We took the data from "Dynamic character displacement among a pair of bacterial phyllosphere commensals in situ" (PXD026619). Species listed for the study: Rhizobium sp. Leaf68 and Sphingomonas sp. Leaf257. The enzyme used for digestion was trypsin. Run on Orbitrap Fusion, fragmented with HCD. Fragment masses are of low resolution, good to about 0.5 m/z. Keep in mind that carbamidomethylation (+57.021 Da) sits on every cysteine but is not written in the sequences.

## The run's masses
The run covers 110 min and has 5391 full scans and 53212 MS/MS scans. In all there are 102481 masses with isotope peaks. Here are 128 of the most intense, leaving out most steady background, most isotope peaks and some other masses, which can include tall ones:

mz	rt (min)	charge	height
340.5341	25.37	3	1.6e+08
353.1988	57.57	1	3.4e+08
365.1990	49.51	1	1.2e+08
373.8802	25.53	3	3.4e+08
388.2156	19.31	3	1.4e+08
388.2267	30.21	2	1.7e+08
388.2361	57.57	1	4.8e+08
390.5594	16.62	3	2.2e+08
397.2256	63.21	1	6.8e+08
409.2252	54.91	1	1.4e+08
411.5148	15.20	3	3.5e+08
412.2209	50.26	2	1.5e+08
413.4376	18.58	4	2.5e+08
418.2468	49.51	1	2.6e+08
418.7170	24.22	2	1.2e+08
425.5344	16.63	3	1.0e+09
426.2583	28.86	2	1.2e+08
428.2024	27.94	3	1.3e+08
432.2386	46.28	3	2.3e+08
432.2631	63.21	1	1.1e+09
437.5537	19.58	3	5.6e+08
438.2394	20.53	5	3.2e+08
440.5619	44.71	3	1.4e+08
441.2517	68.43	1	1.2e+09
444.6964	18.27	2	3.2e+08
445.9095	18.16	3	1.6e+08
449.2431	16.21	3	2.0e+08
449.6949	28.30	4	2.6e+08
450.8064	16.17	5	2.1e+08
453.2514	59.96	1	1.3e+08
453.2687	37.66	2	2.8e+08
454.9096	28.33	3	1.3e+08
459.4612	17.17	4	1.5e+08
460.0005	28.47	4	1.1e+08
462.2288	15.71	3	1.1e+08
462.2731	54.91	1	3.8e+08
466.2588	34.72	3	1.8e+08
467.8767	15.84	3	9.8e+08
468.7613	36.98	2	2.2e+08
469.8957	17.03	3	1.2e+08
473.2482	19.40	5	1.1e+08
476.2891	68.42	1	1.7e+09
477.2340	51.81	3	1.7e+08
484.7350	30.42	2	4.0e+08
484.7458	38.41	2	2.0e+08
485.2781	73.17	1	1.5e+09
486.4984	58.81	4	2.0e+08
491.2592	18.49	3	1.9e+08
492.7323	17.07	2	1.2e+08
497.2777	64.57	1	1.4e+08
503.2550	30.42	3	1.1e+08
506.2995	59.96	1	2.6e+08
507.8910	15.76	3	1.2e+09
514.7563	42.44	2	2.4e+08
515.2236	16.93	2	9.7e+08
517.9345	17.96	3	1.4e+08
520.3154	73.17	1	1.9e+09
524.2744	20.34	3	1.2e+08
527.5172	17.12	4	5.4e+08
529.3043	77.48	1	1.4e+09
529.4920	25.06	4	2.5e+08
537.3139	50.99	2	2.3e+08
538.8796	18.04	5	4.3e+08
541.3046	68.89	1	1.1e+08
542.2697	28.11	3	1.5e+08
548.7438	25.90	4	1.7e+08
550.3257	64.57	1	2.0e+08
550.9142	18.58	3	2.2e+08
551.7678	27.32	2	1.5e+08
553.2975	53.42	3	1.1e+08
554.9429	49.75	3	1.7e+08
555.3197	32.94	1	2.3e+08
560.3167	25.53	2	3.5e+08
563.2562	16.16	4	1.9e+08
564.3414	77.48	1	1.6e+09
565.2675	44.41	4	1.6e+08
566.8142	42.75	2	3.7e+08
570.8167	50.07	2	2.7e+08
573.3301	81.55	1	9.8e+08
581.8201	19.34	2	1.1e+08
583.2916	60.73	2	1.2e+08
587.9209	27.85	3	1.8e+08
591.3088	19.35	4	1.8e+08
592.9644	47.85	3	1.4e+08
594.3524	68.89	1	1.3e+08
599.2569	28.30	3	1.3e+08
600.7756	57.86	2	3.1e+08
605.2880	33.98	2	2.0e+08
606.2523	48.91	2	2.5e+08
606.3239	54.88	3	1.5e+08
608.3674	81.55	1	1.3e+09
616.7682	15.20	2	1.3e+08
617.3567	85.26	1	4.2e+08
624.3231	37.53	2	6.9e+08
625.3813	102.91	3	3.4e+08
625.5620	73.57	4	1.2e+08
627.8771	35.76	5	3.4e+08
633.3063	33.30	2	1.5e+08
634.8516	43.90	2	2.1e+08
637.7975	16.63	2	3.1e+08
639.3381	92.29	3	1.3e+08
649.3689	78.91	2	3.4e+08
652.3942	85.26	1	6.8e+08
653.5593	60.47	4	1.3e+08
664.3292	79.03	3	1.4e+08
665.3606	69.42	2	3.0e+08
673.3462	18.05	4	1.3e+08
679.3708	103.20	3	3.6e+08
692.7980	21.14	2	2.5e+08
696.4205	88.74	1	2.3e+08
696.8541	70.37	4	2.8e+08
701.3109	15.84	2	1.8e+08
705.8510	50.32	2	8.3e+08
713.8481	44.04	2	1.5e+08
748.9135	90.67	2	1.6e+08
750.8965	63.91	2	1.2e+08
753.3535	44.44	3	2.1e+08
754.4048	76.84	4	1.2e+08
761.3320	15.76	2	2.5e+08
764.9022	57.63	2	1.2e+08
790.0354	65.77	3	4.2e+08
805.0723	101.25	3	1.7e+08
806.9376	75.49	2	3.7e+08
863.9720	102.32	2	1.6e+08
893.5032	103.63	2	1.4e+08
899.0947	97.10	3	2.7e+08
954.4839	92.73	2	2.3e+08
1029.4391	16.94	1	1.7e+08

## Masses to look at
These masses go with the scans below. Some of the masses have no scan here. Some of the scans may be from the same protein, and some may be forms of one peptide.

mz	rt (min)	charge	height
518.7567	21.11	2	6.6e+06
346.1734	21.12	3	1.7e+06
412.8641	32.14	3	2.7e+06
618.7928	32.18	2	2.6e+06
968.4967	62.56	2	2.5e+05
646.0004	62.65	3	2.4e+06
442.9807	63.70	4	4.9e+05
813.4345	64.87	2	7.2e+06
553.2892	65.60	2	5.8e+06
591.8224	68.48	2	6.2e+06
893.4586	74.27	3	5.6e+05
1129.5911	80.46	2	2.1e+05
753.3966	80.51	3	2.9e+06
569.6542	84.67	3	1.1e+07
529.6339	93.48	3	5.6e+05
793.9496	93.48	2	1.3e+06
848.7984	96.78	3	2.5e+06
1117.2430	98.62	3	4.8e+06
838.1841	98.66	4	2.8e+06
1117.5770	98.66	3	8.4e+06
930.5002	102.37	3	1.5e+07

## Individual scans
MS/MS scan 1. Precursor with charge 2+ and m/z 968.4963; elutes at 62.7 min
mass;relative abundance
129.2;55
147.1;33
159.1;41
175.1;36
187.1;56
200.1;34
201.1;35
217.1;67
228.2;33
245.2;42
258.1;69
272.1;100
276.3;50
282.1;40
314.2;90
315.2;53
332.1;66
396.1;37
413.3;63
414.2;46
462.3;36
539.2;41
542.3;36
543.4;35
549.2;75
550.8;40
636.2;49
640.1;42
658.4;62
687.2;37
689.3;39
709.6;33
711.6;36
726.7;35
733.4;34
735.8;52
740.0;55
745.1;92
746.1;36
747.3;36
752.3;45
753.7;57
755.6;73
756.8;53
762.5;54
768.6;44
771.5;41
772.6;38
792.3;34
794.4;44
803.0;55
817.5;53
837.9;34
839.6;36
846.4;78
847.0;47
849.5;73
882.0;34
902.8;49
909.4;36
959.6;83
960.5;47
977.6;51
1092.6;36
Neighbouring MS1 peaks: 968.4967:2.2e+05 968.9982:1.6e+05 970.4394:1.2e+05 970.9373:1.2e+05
Annotated peaks: y1 +K at 147.1, y2 +E at 276.3, y4 +SV at 462.3, y5 +S at 549.2, y7 +NV at 762.5, y8 +S at 849.5, y9 +K at 977.6, y10 +D at 1092.6, y11^2+ +W at 640.1, y13^2+ +QV at 753.7, y14^2+ +V at 803.0, b2 +ML at 245.2, b6 at 658.4, y1-H2O at 129.2, b3-H2O at 314.2, b4-H2O at 413.3, b5-NH3 at 542.3, a2 at 217.1, W immonium at 159.1
Peptide: MLSVQVWDKSNVSSVEK
Confidence: confident
Also possible: nothing close
Protein: Ribosome-recycling factor (frr, A0A147I209, Sphingomonas sanguinis)

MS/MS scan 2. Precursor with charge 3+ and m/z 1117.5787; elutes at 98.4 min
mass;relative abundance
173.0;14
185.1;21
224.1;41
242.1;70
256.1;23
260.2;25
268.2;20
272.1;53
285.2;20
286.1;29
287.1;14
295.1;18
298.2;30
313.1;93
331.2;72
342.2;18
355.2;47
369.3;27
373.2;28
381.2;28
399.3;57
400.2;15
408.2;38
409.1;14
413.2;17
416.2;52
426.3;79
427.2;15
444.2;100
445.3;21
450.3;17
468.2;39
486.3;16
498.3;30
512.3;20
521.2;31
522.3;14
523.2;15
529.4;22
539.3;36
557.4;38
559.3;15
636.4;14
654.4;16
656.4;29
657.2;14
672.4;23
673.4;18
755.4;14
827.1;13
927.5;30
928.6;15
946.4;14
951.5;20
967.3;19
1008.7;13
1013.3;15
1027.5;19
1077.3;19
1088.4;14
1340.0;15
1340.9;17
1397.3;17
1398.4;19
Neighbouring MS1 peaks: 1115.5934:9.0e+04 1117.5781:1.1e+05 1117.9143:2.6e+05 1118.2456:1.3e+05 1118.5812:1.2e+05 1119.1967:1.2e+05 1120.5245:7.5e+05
Annotated peaks: y2 +PR at 272.1, y4 +PE at 498.3, y5^2+ +A at 285.2, y6 +S at 656.4, y7 +V at 755.4, y9 +AT at 927.5, y18^2+ at 946.4, y19^2+ +Y at 1027.5, y20^2+ +V at 1077.3, y25^2+ at 1340.0, y26^2+ +D at 1397.3, b3 +AST at 260.2, b4 +A at 331.2, b5 +L at 444.2, b6 +L at 557.4, b7 +D at 672.4, b3-H2O at 242.1, b4-H2O at 313.1, b5-H2O at 426.3, b6-H2O at 539.3, b7-H2O at 654.4, b10-H2O at 951.5, a6 at 529.4, b5-H2O iso1 at 427.2, b5 iso1 at 445.3, y6 iso1 at 657.2, y9 iso1 at 928.6
Peptide: ASTALLDPVTVEVYGSHMPLNQVATVSAPEPR selected as M+1
Confidence: probable
Also possible: nothing close
Protein: Ribosome-recycling factor (frr, A0A147I209, Sphingomonas sanguinis)

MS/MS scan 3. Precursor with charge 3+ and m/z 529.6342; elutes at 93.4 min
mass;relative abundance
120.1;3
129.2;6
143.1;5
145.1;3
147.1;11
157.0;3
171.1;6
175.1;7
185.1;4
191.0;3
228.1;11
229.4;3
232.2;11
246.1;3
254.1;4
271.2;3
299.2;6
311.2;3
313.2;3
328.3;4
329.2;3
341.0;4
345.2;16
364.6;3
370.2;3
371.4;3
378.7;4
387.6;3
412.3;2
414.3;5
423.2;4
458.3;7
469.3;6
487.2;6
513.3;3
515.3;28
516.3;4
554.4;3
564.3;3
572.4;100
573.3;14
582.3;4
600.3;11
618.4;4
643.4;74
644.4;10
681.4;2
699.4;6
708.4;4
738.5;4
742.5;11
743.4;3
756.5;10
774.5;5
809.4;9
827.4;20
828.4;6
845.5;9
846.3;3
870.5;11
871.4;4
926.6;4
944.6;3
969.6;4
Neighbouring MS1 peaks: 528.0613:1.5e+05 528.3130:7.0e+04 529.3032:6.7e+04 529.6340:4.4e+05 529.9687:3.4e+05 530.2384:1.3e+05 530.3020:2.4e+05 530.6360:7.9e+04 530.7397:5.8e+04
Annotated peaks: y1 +R at 175.1, y2 +G at 232.2, y3 +L at 345.2, y4 +L at 458.3, y5 +G at 515.3, y6 +G at 572.4, y7 +A at 643.4, y8 +V at 742.5, y10 +GA at 870.5, y11 +V at 969.6, b2 +SG at 145.1, b3 +T at 246.1, b7 at 618.4, b9 +VG at 774.5, b10 +A at 845.5, b10^2+ at 423.2, b11 +V at 944.6, y6-H2O at 554.4, b3-H2O at 228.1, b6-H2O at 487.2, b7-H2O at 600.3, b8-H2O at 699.4, b9-H2O at 756.5, b10-H2O at 827.4, y5 iso1 at 516.3, y6 iso1 at 573.3, y7 iso1 at 644.4, y8 iso1 at 743.4, b10-H2O iso1 at 828.4, b10 iso1 at 846.3, y10 iso1 at 871.4
Peptide: SGTTGTIVGAVAGGLLGR
Confidence: confident
Also possible: nothing close
Protein: 17 kDa surface antigen (HKX05_12565, A0A147J325, Sphingomonas sanguinis)

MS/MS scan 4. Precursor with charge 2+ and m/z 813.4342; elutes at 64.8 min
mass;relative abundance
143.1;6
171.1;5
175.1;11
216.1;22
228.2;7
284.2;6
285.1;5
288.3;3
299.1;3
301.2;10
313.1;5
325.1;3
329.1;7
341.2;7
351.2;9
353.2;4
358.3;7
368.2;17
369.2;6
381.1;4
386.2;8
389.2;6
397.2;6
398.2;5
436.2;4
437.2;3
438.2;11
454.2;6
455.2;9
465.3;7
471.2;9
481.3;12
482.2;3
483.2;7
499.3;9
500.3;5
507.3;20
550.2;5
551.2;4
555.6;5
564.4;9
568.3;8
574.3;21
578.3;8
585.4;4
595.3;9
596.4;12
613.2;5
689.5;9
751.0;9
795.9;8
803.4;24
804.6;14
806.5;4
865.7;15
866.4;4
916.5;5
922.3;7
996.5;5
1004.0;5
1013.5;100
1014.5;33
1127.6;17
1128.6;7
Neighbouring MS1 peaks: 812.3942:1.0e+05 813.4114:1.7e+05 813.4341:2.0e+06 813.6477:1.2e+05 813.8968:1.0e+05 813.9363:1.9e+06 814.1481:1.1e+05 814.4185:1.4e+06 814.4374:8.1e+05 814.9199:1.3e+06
Annotated peaks: y1 +R at 175.1, y2 +L at 288.3, y3 +T at 389.2, y5 +GQ at 574.3, y6 +D at 689.5, y7 +N at 803.4, y8 +I at 916.5, y9 +P at 1013.5, y9^2+ at 507.3, y10 +N at 1127.6, y10^2+ at 564.4, b3 +SAG at 216.1, b4 +L at 329.1, b5 +G at 386.2, b6 +L at 499.3, b7 +N at 613.2, y9-NH3 at 996.5, b5-H2O at 368.2, b6-H2O at 481.3, b7-H2O at 595.3, b7-NH3 at 596.4, b9-NH3 at 806.5, a4 at 301.2, a5 at 358.3, a6 at 471.2, a7 at 585.4, b6-H2O iso1 at 482.2, y9 iso1 at 1014.5, y10 iso1 at 1128.6
Peptide: SAGLGLNPINDGQTLR
Confidence: confident
Also possible: nothing close
Protein: Ribosome-recycling factor (frr, A0A147I209, Sphingomonas sanguinis)

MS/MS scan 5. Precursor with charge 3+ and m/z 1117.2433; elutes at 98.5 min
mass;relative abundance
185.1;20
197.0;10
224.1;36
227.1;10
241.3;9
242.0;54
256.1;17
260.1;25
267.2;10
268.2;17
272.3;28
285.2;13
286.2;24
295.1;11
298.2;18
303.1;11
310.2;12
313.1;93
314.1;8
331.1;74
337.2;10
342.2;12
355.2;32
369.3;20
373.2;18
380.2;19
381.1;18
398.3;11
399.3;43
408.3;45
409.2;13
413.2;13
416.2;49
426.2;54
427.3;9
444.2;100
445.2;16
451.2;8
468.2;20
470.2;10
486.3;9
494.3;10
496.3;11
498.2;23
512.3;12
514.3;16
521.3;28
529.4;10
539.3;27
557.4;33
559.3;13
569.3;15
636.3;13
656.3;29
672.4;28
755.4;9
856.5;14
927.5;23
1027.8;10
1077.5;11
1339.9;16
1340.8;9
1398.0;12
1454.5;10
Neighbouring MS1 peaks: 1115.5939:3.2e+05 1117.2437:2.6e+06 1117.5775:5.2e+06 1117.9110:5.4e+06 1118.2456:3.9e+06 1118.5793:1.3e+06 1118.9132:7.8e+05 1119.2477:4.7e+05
Annotated peaks: y2 +PR at 272.3, y4 +PE at 498.2, y5 +A at 569.3, y5^2+ at 285.2, y6 +S at 656.3, y7 +V at 755.4, y8 +T at 856.5, y9 +A at 927.5, y19^2+ at 1027.8, y20^2+ +V at 1077.5, y25^2+ at 1339.9, b3 +AST at 260.1, b4 +A at 331.1, b5 +L at 444.2, b6 +L at 557.4, b7 +D at 672.4, b3-H2O at 242.0, b4-H2O at 313.1, b5-H2O at 426.2, b6-H2O at 539.3, a5 at 416.2, a6 at 529.4, b5-H2O iso1 at 427.3, b5 iso1 at 445.2
Peptide: ASTALLDPVTVEVYGSHMPLNQVATVSAPEPR
Confidence: probable
Also possible: nothing close
Protein: Ribosome-recycling factor (frr, A0A147I209, Sphingomonas sanguinis)

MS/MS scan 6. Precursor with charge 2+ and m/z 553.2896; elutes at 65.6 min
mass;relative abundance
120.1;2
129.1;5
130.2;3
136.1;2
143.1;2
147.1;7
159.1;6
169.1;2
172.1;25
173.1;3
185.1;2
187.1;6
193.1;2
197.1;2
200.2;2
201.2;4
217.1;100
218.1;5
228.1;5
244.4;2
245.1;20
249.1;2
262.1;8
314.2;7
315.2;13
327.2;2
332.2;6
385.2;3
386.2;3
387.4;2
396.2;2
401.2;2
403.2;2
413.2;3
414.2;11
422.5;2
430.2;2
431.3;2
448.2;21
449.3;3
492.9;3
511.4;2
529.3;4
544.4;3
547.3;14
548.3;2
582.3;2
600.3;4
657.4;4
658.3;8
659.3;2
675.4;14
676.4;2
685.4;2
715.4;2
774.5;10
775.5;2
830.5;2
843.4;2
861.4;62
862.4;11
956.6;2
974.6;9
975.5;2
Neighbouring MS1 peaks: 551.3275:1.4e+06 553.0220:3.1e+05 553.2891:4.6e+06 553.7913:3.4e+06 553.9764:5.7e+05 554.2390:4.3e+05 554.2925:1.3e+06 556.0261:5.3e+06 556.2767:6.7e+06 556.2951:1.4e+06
Relative to scan 1, this peptide measures about 830.41 Da lighter. The peaks in common include scan 1's b2 and y1. Shifted by that mass: that scan's y10 to 262.1 (y2 here).
Annotated peaks: y1 +K at 147.1, y2 +D at 262.1, y3 +W at 448.2, y4 +V at 547.3, y5 +Q at 675.4, y6 +V at 774.5, y7 +S at 861.4, y8 +L at 974.6, b2 +ML at 245.1, b3 +S at 332.2, y1-H2O at 129.1, y4-H2O at 529.3, y5-H2O at 657.4, y7-H2O at 843.4, y8-H2O at 956.6, b3-H2O at 314.2, b4-H2O at 413.2, b4-NH3 at 414.2, a2 at 217.1, parent-H2O^2+ at 544.4, W immonium at 159.1, y3 iso1 at 449.3, y4 iso1 at 548.3, y5 iso1 at 676.4, y6 iso1 at 775.5, y7 iso1 at 862.4, y8 iso1 at 975.5
Peptide: MLSVQVWDK
Confidence: confident
Also possible: nothing close
Protein: Ribosome-recycling factor (frr, A0A147I209, Sphingomonas sanguinis)

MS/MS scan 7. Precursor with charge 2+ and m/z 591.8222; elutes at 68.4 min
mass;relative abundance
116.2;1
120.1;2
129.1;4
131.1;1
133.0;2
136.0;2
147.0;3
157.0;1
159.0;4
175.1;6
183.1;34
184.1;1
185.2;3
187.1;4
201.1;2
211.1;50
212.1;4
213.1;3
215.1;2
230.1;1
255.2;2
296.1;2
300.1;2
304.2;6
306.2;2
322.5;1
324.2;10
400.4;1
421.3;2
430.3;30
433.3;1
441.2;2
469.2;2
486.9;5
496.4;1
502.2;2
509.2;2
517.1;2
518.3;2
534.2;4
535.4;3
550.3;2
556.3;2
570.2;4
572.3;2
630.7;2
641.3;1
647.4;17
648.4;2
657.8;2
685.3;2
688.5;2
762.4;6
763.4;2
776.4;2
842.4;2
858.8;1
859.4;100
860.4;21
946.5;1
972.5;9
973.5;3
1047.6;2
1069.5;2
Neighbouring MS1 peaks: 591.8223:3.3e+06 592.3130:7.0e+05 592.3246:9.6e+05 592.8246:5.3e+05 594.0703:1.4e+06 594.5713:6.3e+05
Annotated peaks: y1 +R at 175.1, y2 +E at 304.2, y4 +TE at 534.2, y5 +L at 647.4, y6 +D at 762.4, y7 +P at 859.4, y7^2+ at 430.3, y8 +I at 972.5, y8^2+ at 486.9, y9 +P at 1069.5, b2 +LP at 211.1, b4 +IP at 421.3, y7-NH3 at 842.4, a2 at 183.1, b3 or y5^2+ at 324.2, y5 iso1 at 648.4, y6 iso1 at 763.4, y7 iso1 at 860.4, y8 iso1 at 973.5
Peptide: LPIPDLTEER
Confidence: confident
Also possible: nothing close
Protein: Ribosome-recycling factor (frr, A0A147I209, Sphingomonas sanguinis)

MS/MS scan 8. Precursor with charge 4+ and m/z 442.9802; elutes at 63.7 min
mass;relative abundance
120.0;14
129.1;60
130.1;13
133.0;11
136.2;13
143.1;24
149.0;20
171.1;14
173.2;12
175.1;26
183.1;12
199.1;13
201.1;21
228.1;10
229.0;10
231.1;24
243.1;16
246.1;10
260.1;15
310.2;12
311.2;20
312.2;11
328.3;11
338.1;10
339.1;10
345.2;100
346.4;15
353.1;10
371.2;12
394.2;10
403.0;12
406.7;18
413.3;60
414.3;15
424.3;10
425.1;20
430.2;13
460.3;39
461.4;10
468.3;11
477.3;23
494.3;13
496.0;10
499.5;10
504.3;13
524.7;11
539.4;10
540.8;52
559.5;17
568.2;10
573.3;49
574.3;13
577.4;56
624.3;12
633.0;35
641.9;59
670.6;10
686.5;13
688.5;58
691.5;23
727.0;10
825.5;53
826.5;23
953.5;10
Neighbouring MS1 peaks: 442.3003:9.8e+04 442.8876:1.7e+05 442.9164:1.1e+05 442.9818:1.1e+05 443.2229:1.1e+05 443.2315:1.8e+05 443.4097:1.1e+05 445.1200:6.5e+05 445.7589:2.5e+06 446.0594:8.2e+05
Annotated peaks: y1 +R at 175.1, y3 +GL at 345.2, y3^2+ at 173.2, y4 +N[Deamidated] at 460.3, y5 +L at 573.3, y6 +D at 688.5, y7 +H at 825.5, y7^2+ at 413.3, y8 +K at 953.5, y8^2+ at 477.3, y10^2+ +SL at 577.4, y11^2+ +E at 641.9, y12^2+ +V at 691.5, y13^2+ +A at 727.0, b2 +MQ at 260.1, y11-H2O^2+ at 633.0, b2-NH3 at 243.1, b4-NH3 at 371.2, y4 iso1 at 461.4, y5 iso1 at 574.3, y7 iso1 at 826.5
Peptide: MQGAVESLKHDLN[Deamidated]GLR
Confidence: confident
Also possible: nothing close
Protein: Ribosome-recycling factor (frr, A0A147I209, Sphingomonas sanguinis)

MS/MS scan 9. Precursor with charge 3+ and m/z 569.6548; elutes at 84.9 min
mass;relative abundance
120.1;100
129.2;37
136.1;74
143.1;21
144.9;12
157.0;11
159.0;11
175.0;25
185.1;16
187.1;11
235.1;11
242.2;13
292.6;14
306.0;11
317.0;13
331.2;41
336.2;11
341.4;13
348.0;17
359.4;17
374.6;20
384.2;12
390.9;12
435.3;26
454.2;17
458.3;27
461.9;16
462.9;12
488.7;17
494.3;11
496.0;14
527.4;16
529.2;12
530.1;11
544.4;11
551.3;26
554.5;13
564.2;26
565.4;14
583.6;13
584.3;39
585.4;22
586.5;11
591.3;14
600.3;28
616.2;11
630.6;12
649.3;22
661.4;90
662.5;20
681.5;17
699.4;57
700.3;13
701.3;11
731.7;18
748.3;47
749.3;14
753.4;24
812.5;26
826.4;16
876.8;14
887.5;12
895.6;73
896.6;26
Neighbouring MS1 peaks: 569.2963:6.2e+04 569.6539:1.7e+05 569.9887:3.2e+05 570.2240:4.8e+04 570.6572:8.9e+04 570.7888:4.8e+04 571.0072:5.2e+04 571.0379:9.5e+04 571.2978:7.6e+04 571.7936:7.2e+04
Annotated peaks: -
Peptide: unidentified

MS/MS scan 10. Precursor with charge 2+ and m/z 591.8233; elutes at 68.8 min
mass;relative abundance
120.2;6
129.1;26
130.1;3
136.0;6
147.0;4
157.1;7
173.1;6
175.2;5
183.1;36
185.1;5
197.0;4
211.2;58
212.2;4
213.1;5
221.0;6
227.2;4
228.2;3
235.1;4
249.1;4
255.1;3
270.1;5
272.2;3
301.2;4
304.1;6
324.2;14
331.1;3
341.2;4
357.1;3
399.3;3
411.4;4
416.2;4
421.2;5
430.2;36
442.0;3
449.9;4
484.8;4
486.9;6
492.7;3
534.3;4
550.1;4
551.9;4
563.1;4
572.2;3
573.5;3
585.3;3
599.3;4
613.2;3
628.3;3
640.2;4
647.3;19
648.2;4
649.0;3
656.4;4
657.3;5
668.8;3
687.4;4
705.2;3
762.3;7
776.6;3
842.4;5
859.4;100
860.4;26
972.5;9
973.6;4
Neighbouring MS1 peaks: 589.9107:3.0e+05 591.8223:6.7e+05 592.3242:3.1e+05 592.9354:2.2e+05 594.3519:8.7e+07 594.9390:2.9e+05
Same precursor as scan 7 and at about the same time. Recurring here: that scan's y1, y2, y4, y5, y6, y7, y7^2+ and y8.
Annotated peaks: y1 +R at 175.2, y2 +E at 304.1, y4 +TE at 534.3, y5 +L at 647.3, y6 +D at 762.3, y7 +P at 859.4, y7^2+ at 430.2, y8 +I at 972.5, b2 +LP at 211.2, b3 +I at 324.2, y1-H2O at 157.1, y3-NH3 at 416.2, y7-NH3 at 842.4, a2 at 183.1, y5 iso1 at 648.2, y7 iso1 at 860.4, y8 iso1 at 973.6
Peptide: LPIPDLTEER
Confidence: confident
Also possible: nothing close
Protein: Ribosome-recycling factor (frr, A0A147I209, Sphingomonas sanguinis)

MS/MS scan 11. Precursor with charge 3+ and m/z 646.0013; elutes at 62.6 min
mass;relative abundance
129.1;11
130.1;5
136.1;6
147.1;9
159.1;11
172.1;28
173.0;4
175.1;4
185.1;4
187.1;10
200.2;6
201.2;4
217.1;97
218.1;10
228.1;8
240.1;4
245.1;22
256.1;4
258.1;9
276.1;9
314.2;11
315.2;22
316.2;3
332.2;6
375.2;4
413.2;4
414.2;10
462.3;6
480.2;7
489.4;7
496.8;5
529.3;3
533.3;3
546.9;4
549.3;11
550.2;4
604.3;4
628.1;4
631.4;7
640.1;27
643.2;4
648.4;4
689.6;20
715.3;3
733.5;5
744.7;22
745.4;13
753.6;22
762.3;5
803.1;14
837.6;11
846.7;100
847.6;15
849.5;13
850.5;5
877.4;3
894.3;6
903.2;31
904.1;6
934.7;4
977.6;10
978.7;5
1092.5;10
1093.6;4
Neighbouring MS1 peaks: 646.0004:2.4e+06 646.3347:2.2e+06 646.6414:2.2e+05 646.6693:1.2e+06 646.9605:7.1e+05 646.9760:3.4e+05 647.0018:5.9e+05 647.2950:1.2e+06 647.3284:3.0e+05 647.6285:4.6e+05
The same neutral mass as scan 1, in a different charge state and at about the same time. Recurring here: scan 1's y4, y5, y7, y8, y9, y10, y13^2+ and y14^2+.
Annotated peaks: y1 +K at 147.1, y2 +E at 276.1, y3 +V at 375.2, y4 +S at 462.3, y5 +S at 549.3, y6 +V at 648.4, y7 +N at 762.3, y8 +S at 849.5, y9 +K at 977.6, y9^2+ at 489.4, y10 +D at 1092.5, y10^2+ at 546.9, y12^2+ +VW at 689.6, y13^2+ +Q at 753.6, y14^2+ +V at 803.1, y15^2+ +S at 846.7, y16^2+ +L at 903.2, b2 +ML at 245.1, b3 +S at 332.2, y1-H2O at 129.1, y2-H2O at 258.1, y7-NH3 at 745.4, y15-H2O^2+ at 837.6, b3-H2O at 314.2, b4-H2O at 413.2, a2 at 217.1, W immonium at 159.1, y5 iso1 at 550.2, y8 iso1 at 850.5, y9 iso1 at 978.7, y10 iso1 at 1093.6
Peptide: MLSVQVWDKSNVSSVEK
Confidence: confident
Also possible: nothing close
Protein: Ribosome-recycling factor (frr, A0A147I209, Sphingomonas sanguinis)

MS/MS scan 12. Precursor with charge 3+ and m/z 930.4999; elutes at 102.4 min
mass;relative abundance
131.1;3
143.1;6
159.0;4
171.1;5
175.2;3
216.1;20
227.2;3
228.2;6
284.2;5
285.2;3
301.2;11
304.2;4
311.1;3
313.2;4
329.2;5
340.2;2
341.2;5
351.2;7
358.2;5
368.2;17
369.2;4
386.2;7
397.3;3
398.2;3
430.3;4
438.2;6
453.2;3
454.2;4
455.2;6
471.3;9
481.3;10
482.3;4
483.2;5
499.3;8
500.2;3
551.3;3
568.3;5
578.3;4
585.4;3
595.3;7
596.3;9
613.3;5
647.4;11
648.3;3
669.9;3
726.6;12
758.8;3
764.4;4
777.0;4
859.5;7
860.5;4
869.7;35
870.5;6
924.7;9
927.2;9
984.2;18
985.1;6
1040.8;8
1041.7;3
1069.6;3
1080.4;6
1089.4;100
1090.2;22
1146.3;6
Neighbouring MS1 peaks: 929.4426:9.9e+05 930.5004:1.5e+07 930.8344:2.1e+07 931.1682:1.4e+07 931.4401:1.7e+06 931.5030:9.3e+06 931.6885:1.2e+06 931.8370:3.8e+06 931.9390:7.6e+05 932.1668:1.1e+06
Relative to scan 4, the neutral mass is about 1163.62 Da heavier. Recurring here: scan 4's b3, b4, b5, b6, b7 and y1. Shifted by that mass, divided by the ion's charge: scan 4's y9^2+ to 1089.4 (y19^2+ here), y10^2+ to 1146.3 (y20^2+ here).
Annotated peaks: y1 +R at 175.2, y2 +E at 304.2, y5 +LTE at 647.4, y7 +PD at 859.5, y9 +PI at 1069.6, y13^2+ at 777.0, y15^2+ +GQ at 869.7, y16^2+ +D at 927.2, y17^2+ +N at 984.2, y18^2+ +I at 1040.8, y19^2+ +P at 1089.4, y20^2+ +N at 1146.3, b2 +SA at 159.0, b3 +G at 216.1, b4 +L at 329.2, b5 +G at 386.2, b6 +L at 499.3, b7 +N at 613.3, b4-H2O at 311.1, b5-H2O at 368.2, b6-H2O at 481.3, b7-H2O at 595.3, b7-NH3 at 596.3, a2 at 131.1, a4 at 301.2, a5 at 358.2, a6 at 471.3, a7 at 585.4, parent-H2O^3+ at 924.7, b5-H2O iso1 at 369.2, b6-H2O iso1 at 482.3, b6 iso1 at 500.2, y5 iso1 at 648.3, y7 iso1 at 860.5
Peptide: SAGLGLNPINDGQTLRLPIPDLTEER
Confidence: confident
Also possible: nothing close
Protein: Ribosome-recycling factor (frr, A0A147I209, Sphingomonas sanguinis)

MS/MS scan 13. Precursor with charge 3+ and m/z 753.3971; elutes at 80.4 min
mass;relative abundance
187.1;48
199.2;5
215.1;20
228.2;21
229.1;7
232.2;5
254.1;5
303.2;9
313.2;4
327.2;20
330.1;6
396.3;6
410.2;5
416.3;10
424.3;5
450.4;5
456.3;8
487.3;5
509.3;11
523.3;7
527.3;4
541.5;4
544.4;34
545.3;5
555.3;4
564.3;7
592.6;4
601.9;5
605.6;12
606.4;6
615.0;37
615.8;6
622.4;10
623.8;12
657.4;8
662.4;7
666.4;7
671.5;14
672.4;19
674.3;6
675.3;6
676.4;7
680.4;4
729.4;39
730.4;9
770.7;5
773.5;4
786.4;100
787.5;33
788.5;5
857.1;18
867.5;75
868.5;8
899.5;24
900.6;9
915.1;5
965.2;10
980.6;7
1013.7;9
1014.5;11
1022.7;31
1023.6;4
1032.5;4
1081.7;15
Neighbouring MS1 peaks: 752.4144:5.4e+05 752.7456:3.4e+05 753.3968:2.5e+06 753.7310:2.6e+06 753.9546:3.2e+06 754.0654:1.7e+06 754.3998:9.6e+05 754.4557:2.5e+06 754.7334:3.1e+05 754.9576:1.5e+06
Annotated peaks: y2 +GR at 232.2, y3 +A at 303.2, y4 +L at 416.3, y5 +A at 487.3, y6 +G at 544.4, y8 +GA at 672.4, y9 +G at 729.4, y10 +G at 786.4, y11 +I at 899.5, y11^2+ at 450.4, y19^2+ at 857.1, y21^2+ +TD at 965.2, y22^2+ +D at 1022.7, b2 +TI at 215.1, b3 +D at 330.1, b12^2+ at 623.8, b13^2+ +L at 680.4, b22^2+ at 1014.5, y6-NH3 at 527.3, y22-H2O^2+ at 1013.7, b12-H2O^2+ at 615.0, b13-H2O^2+ at 671.5, a2 at 187.1, y6 iso1 at 545.3, y9 iso1 at 730.4, y10 iso1 at 787.5, y11 iso1 at 900.6
Peptide: TIDTDGDRTLGTLIGGGAGALAGR
Confidence: confident
Also possible: nothing close
Protein: 17 kDa surface antigen (HKX05_12565, A0A147J325, Sphingomonas sanguinis)

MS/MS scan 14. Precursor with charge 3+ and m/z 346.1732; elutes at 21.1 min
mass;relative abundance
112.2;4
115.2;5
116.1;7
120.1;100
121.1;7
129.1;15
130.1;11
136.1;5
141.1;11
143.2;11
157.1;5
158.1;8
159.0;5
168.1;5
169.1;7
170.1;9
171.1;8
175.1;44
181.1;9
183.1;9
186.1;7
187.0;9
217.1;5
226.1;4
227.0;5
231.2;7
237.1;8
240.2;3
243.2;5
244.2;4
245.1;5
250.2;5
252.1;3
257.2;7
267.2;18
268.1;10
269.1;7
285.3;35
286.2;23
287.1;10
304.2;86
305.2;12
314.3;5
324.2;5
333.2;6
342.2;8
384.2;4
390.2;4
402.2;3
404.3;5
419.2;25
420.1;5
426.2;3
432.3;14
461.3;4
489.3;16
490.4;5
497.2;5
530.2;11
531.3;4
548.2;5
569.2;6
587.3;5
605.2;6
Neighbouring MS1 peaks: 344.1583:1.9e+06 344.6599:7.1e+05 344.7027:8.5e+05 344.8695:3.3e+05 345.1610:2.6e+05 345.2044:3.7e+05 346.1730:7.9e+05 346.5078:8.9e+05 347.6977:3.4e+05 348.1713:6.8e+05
Annotated peaks: y1 +R at 175.1, y2 +E at 304.2, y3 +D at 419.2, y4 +E at 548.2, y5 +G at 605.2, y7^2+ +VF at 426.2, b2 +KG at 186.1, b3 +V at 285.3, b3^2+ at 143.2, b4 +F at 432.3, b5 +G at 489.3, y3-NH3 at 402.2, y4-H2O at 530.2, b2-H2O at 168.1, b2-NH3 at 169.1, b3-H2O at 267.2, a3 at 257.2, F immonium at 120.1, y3 iso1 at 420.1, b5 iso1 at 490.4
Peptide: KGVFGEDER
Confidence: confident
Also possible: nothing close
Protein: Ribosome-recycling factor (frr, A0A147I209, Sphingomonas sanguinis)

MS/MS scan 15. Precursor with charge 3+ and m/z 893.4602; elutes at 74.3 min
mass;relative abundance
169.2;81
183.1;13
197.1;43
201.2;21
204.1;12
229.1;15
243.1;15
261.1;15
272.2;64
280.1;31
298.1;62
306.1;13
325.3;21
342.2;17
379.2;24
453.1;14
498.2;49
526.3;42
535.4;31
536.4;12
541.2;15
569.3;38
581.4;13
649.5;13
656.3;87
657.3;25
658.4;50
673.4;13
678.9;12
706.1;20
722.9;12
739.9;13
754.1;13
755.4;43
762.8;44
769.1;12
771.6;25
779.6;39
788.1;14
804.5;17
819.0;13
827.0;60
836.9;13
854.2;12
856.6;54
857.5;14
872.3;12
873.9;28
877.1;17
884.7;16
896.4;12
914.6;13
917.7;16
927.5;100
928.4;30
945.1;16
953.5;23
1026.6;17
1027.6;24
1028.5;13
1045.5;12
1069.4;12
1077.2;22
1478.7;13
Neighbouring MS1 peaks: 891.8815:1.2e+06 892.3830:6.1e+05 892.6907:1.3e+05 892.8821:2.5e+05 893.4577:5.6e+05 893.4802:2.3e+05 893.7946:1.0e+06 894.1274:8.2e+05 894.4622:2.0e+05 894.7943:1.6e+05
Against scan 5, the neutral mass is about 671.35 Da lighter. The peaks in common include scan 5's y4, y5, y6, y7, y8, y9, y19^2+ and y20^2+.
Annotated peaks: y2 +PR at 272.2, y3^2+ +E at 201.2, y4 +P at 498.2, y5 +A at 569.3, y6 +S at 656.3, y7 +V at 755.4, y8 +T at 856.6, y9 +A at 927.5, y10 +V at 1026.6, y14 at 1478.7, y14^2+ at 739.9, y16^2+ +HM at 873.9, y17^2+ +S at 917.7, y19^2+ +YG at 1027.6, y20^2+ +V at 1077.2, b2 +PV at 197.1, b3 +T at 298.1, b5 +VE at 526.3, b10 at 1069.4, b10^2+ at 535.4, b12^2+ +MP at 649.5, b13^2+ +L at 706.1, b14^2+ +N at 762.8, b15^2+ +Q at 827.0, b3-H2O at 280.1, b4-H2O at 379.2, b18-H2O^2+ at 953.5, a2 at 169.2, y6 iso1 at 657.3, y8 iso1 at 857.5, y9 iso1 at 928.4
Peptide: PVTVEVYGSHMPLNQVATVSAPEPR
Confidence: confident
Also possible: nothing close
Protein: Ribosome-recycling factor (frr, A0A147I209, Sphingomonas sanguinis)

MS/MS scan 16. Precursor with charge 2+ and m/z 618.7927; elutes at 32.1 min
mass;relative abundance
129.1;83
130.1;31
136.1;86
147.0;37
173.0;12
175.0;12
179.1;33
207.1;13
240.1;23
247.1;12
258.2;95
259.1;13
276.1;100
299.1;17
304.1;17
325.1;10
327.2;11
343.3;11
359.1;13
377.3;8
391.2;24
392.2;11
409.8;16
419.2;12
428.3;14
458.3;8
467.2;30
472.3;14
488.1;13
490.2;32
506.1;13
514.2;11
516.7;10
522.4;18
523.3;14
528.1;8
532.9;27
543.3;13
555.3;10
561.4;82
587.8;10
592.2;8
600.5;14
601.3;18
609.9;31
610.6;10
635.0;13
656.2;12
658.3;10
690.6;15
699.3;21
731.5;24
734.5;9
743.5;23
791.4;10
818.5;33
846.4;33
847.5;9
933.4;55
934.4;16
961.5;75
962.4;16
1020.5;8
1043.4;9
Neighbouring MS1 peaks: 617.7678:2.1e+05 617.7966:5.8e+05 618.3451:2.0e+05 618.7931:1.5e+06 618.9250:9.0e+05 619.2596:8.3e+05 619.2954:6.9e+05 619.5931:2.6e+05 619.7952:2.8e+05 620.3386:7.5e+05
Annotated peaks: y1 +K at 147.0, y3 +DE at 391.2, y4 +V at 490.2, y6 +LK at 731.5, y7 +S at 818.5, y7^2+ at 409.8, y8 +D at 933.4, y8^2+ at 467.2, y9^2+ +M at 532.9, y10^2+ +G at 561.4, b2 +DG at 173.0, b3 +M at 304.1, b4 +D at 419.2, b5 +S at 506.1, b8 +LKV at 846.4, b9 +D at 961.5, y1-H2O at 129.1, y2-H2O at 258.2, b5-H2O at 488.1, y2 or a3 at 276.1, y5-NH3 or b6-H2O at 601.3, parent-H2O^2+ at 609.9, b8 iso1 at 847.5, y8 iso1 at 934.4, b9 iso1 at 962.4
Peptide: DGMDSLKVDEK
Confidence: confident
Also possible: nothing close
Protein: Ribosome-recycling factor (frr, A0A147I209, Sphingomonas sanguinis)

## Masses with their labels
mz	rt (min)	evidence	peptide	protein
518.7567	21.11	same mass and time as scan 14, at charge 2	KGVFGEDER	frr
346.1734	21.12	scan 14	KGVFGEDER	frr
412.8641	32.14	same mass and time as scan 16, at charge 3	DGMDSLKVDEK	frr
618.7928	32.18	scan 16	DGMDSLKVDEK	frr
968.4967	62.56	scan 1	MLSVQVWDKSNVSSVEK	frr
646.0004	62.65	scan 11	MLSVQVWDKSNVSSVEK	frr
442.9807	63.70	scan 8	MQGAVESLKHDLN[Deamidated]GLR	frr
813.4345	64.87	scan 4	SAGLGLNPINDGQTLR	frr
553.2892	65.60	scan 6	MLSVQVWDK	frr
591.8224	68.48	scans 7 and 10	LPIPDLTEER	frr
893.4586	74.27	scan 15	PVTVEVYGSHMPLNQVATVSAPEPR	frr
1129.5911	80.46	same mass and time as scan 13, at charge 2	TIDTDGDRTLGTLIGGGAGALAGR	17 kDa surface antigen (A0A147J325)
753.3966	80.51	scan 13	TIDTDGDRTLGTLIGGGAGALAGR	17 kDa surface antigen (A0A147J325)
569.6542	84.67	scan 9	not assigned	-
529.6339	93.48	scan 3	SGTTGTIVGAVAGGLLGR	17 kDa surface antigen (A0A147J325)
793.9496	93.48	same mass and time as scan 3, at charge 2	SGTTGTIVGAVAGGLLGR	17 kDa surface antigen (A0A147J325)
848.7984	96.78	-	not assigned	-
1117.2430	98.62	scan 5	ASTALLDPVTVEVYGSHMPLNQVATVSAPEPR	frr
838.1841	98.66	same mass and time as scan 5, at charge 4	ASTALLDPVTVEVYGSHMPLNQVATVSAPEPR	frr
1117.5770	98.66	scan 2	ASTALLDPVTVEVYGSHMPLNQVATVSAPEPR selected as M+1	frr
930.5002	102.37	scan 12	SAGLGLNPINDGQTLRLPIPDLTEER	frr

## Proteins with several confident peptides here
- Scans 1, 2, 4, 5, 6, 7, 8, 10, 11, 12, 14, 15 and 16: 10 peptides of Ribosome-recycling factor (frr, A0A147I209, Sphingomonas sanguinis). These scans cover residues 13-28, 32-80, 84-109 and 134-153 of its 185 residues.
- Scans 3 and 13: 2 peptides of 17 kDa surface antigen (HKX05_12565, A0A147J325, Sphingomonas sanguinis). These scans cover residues 59-100 of its 112 residues.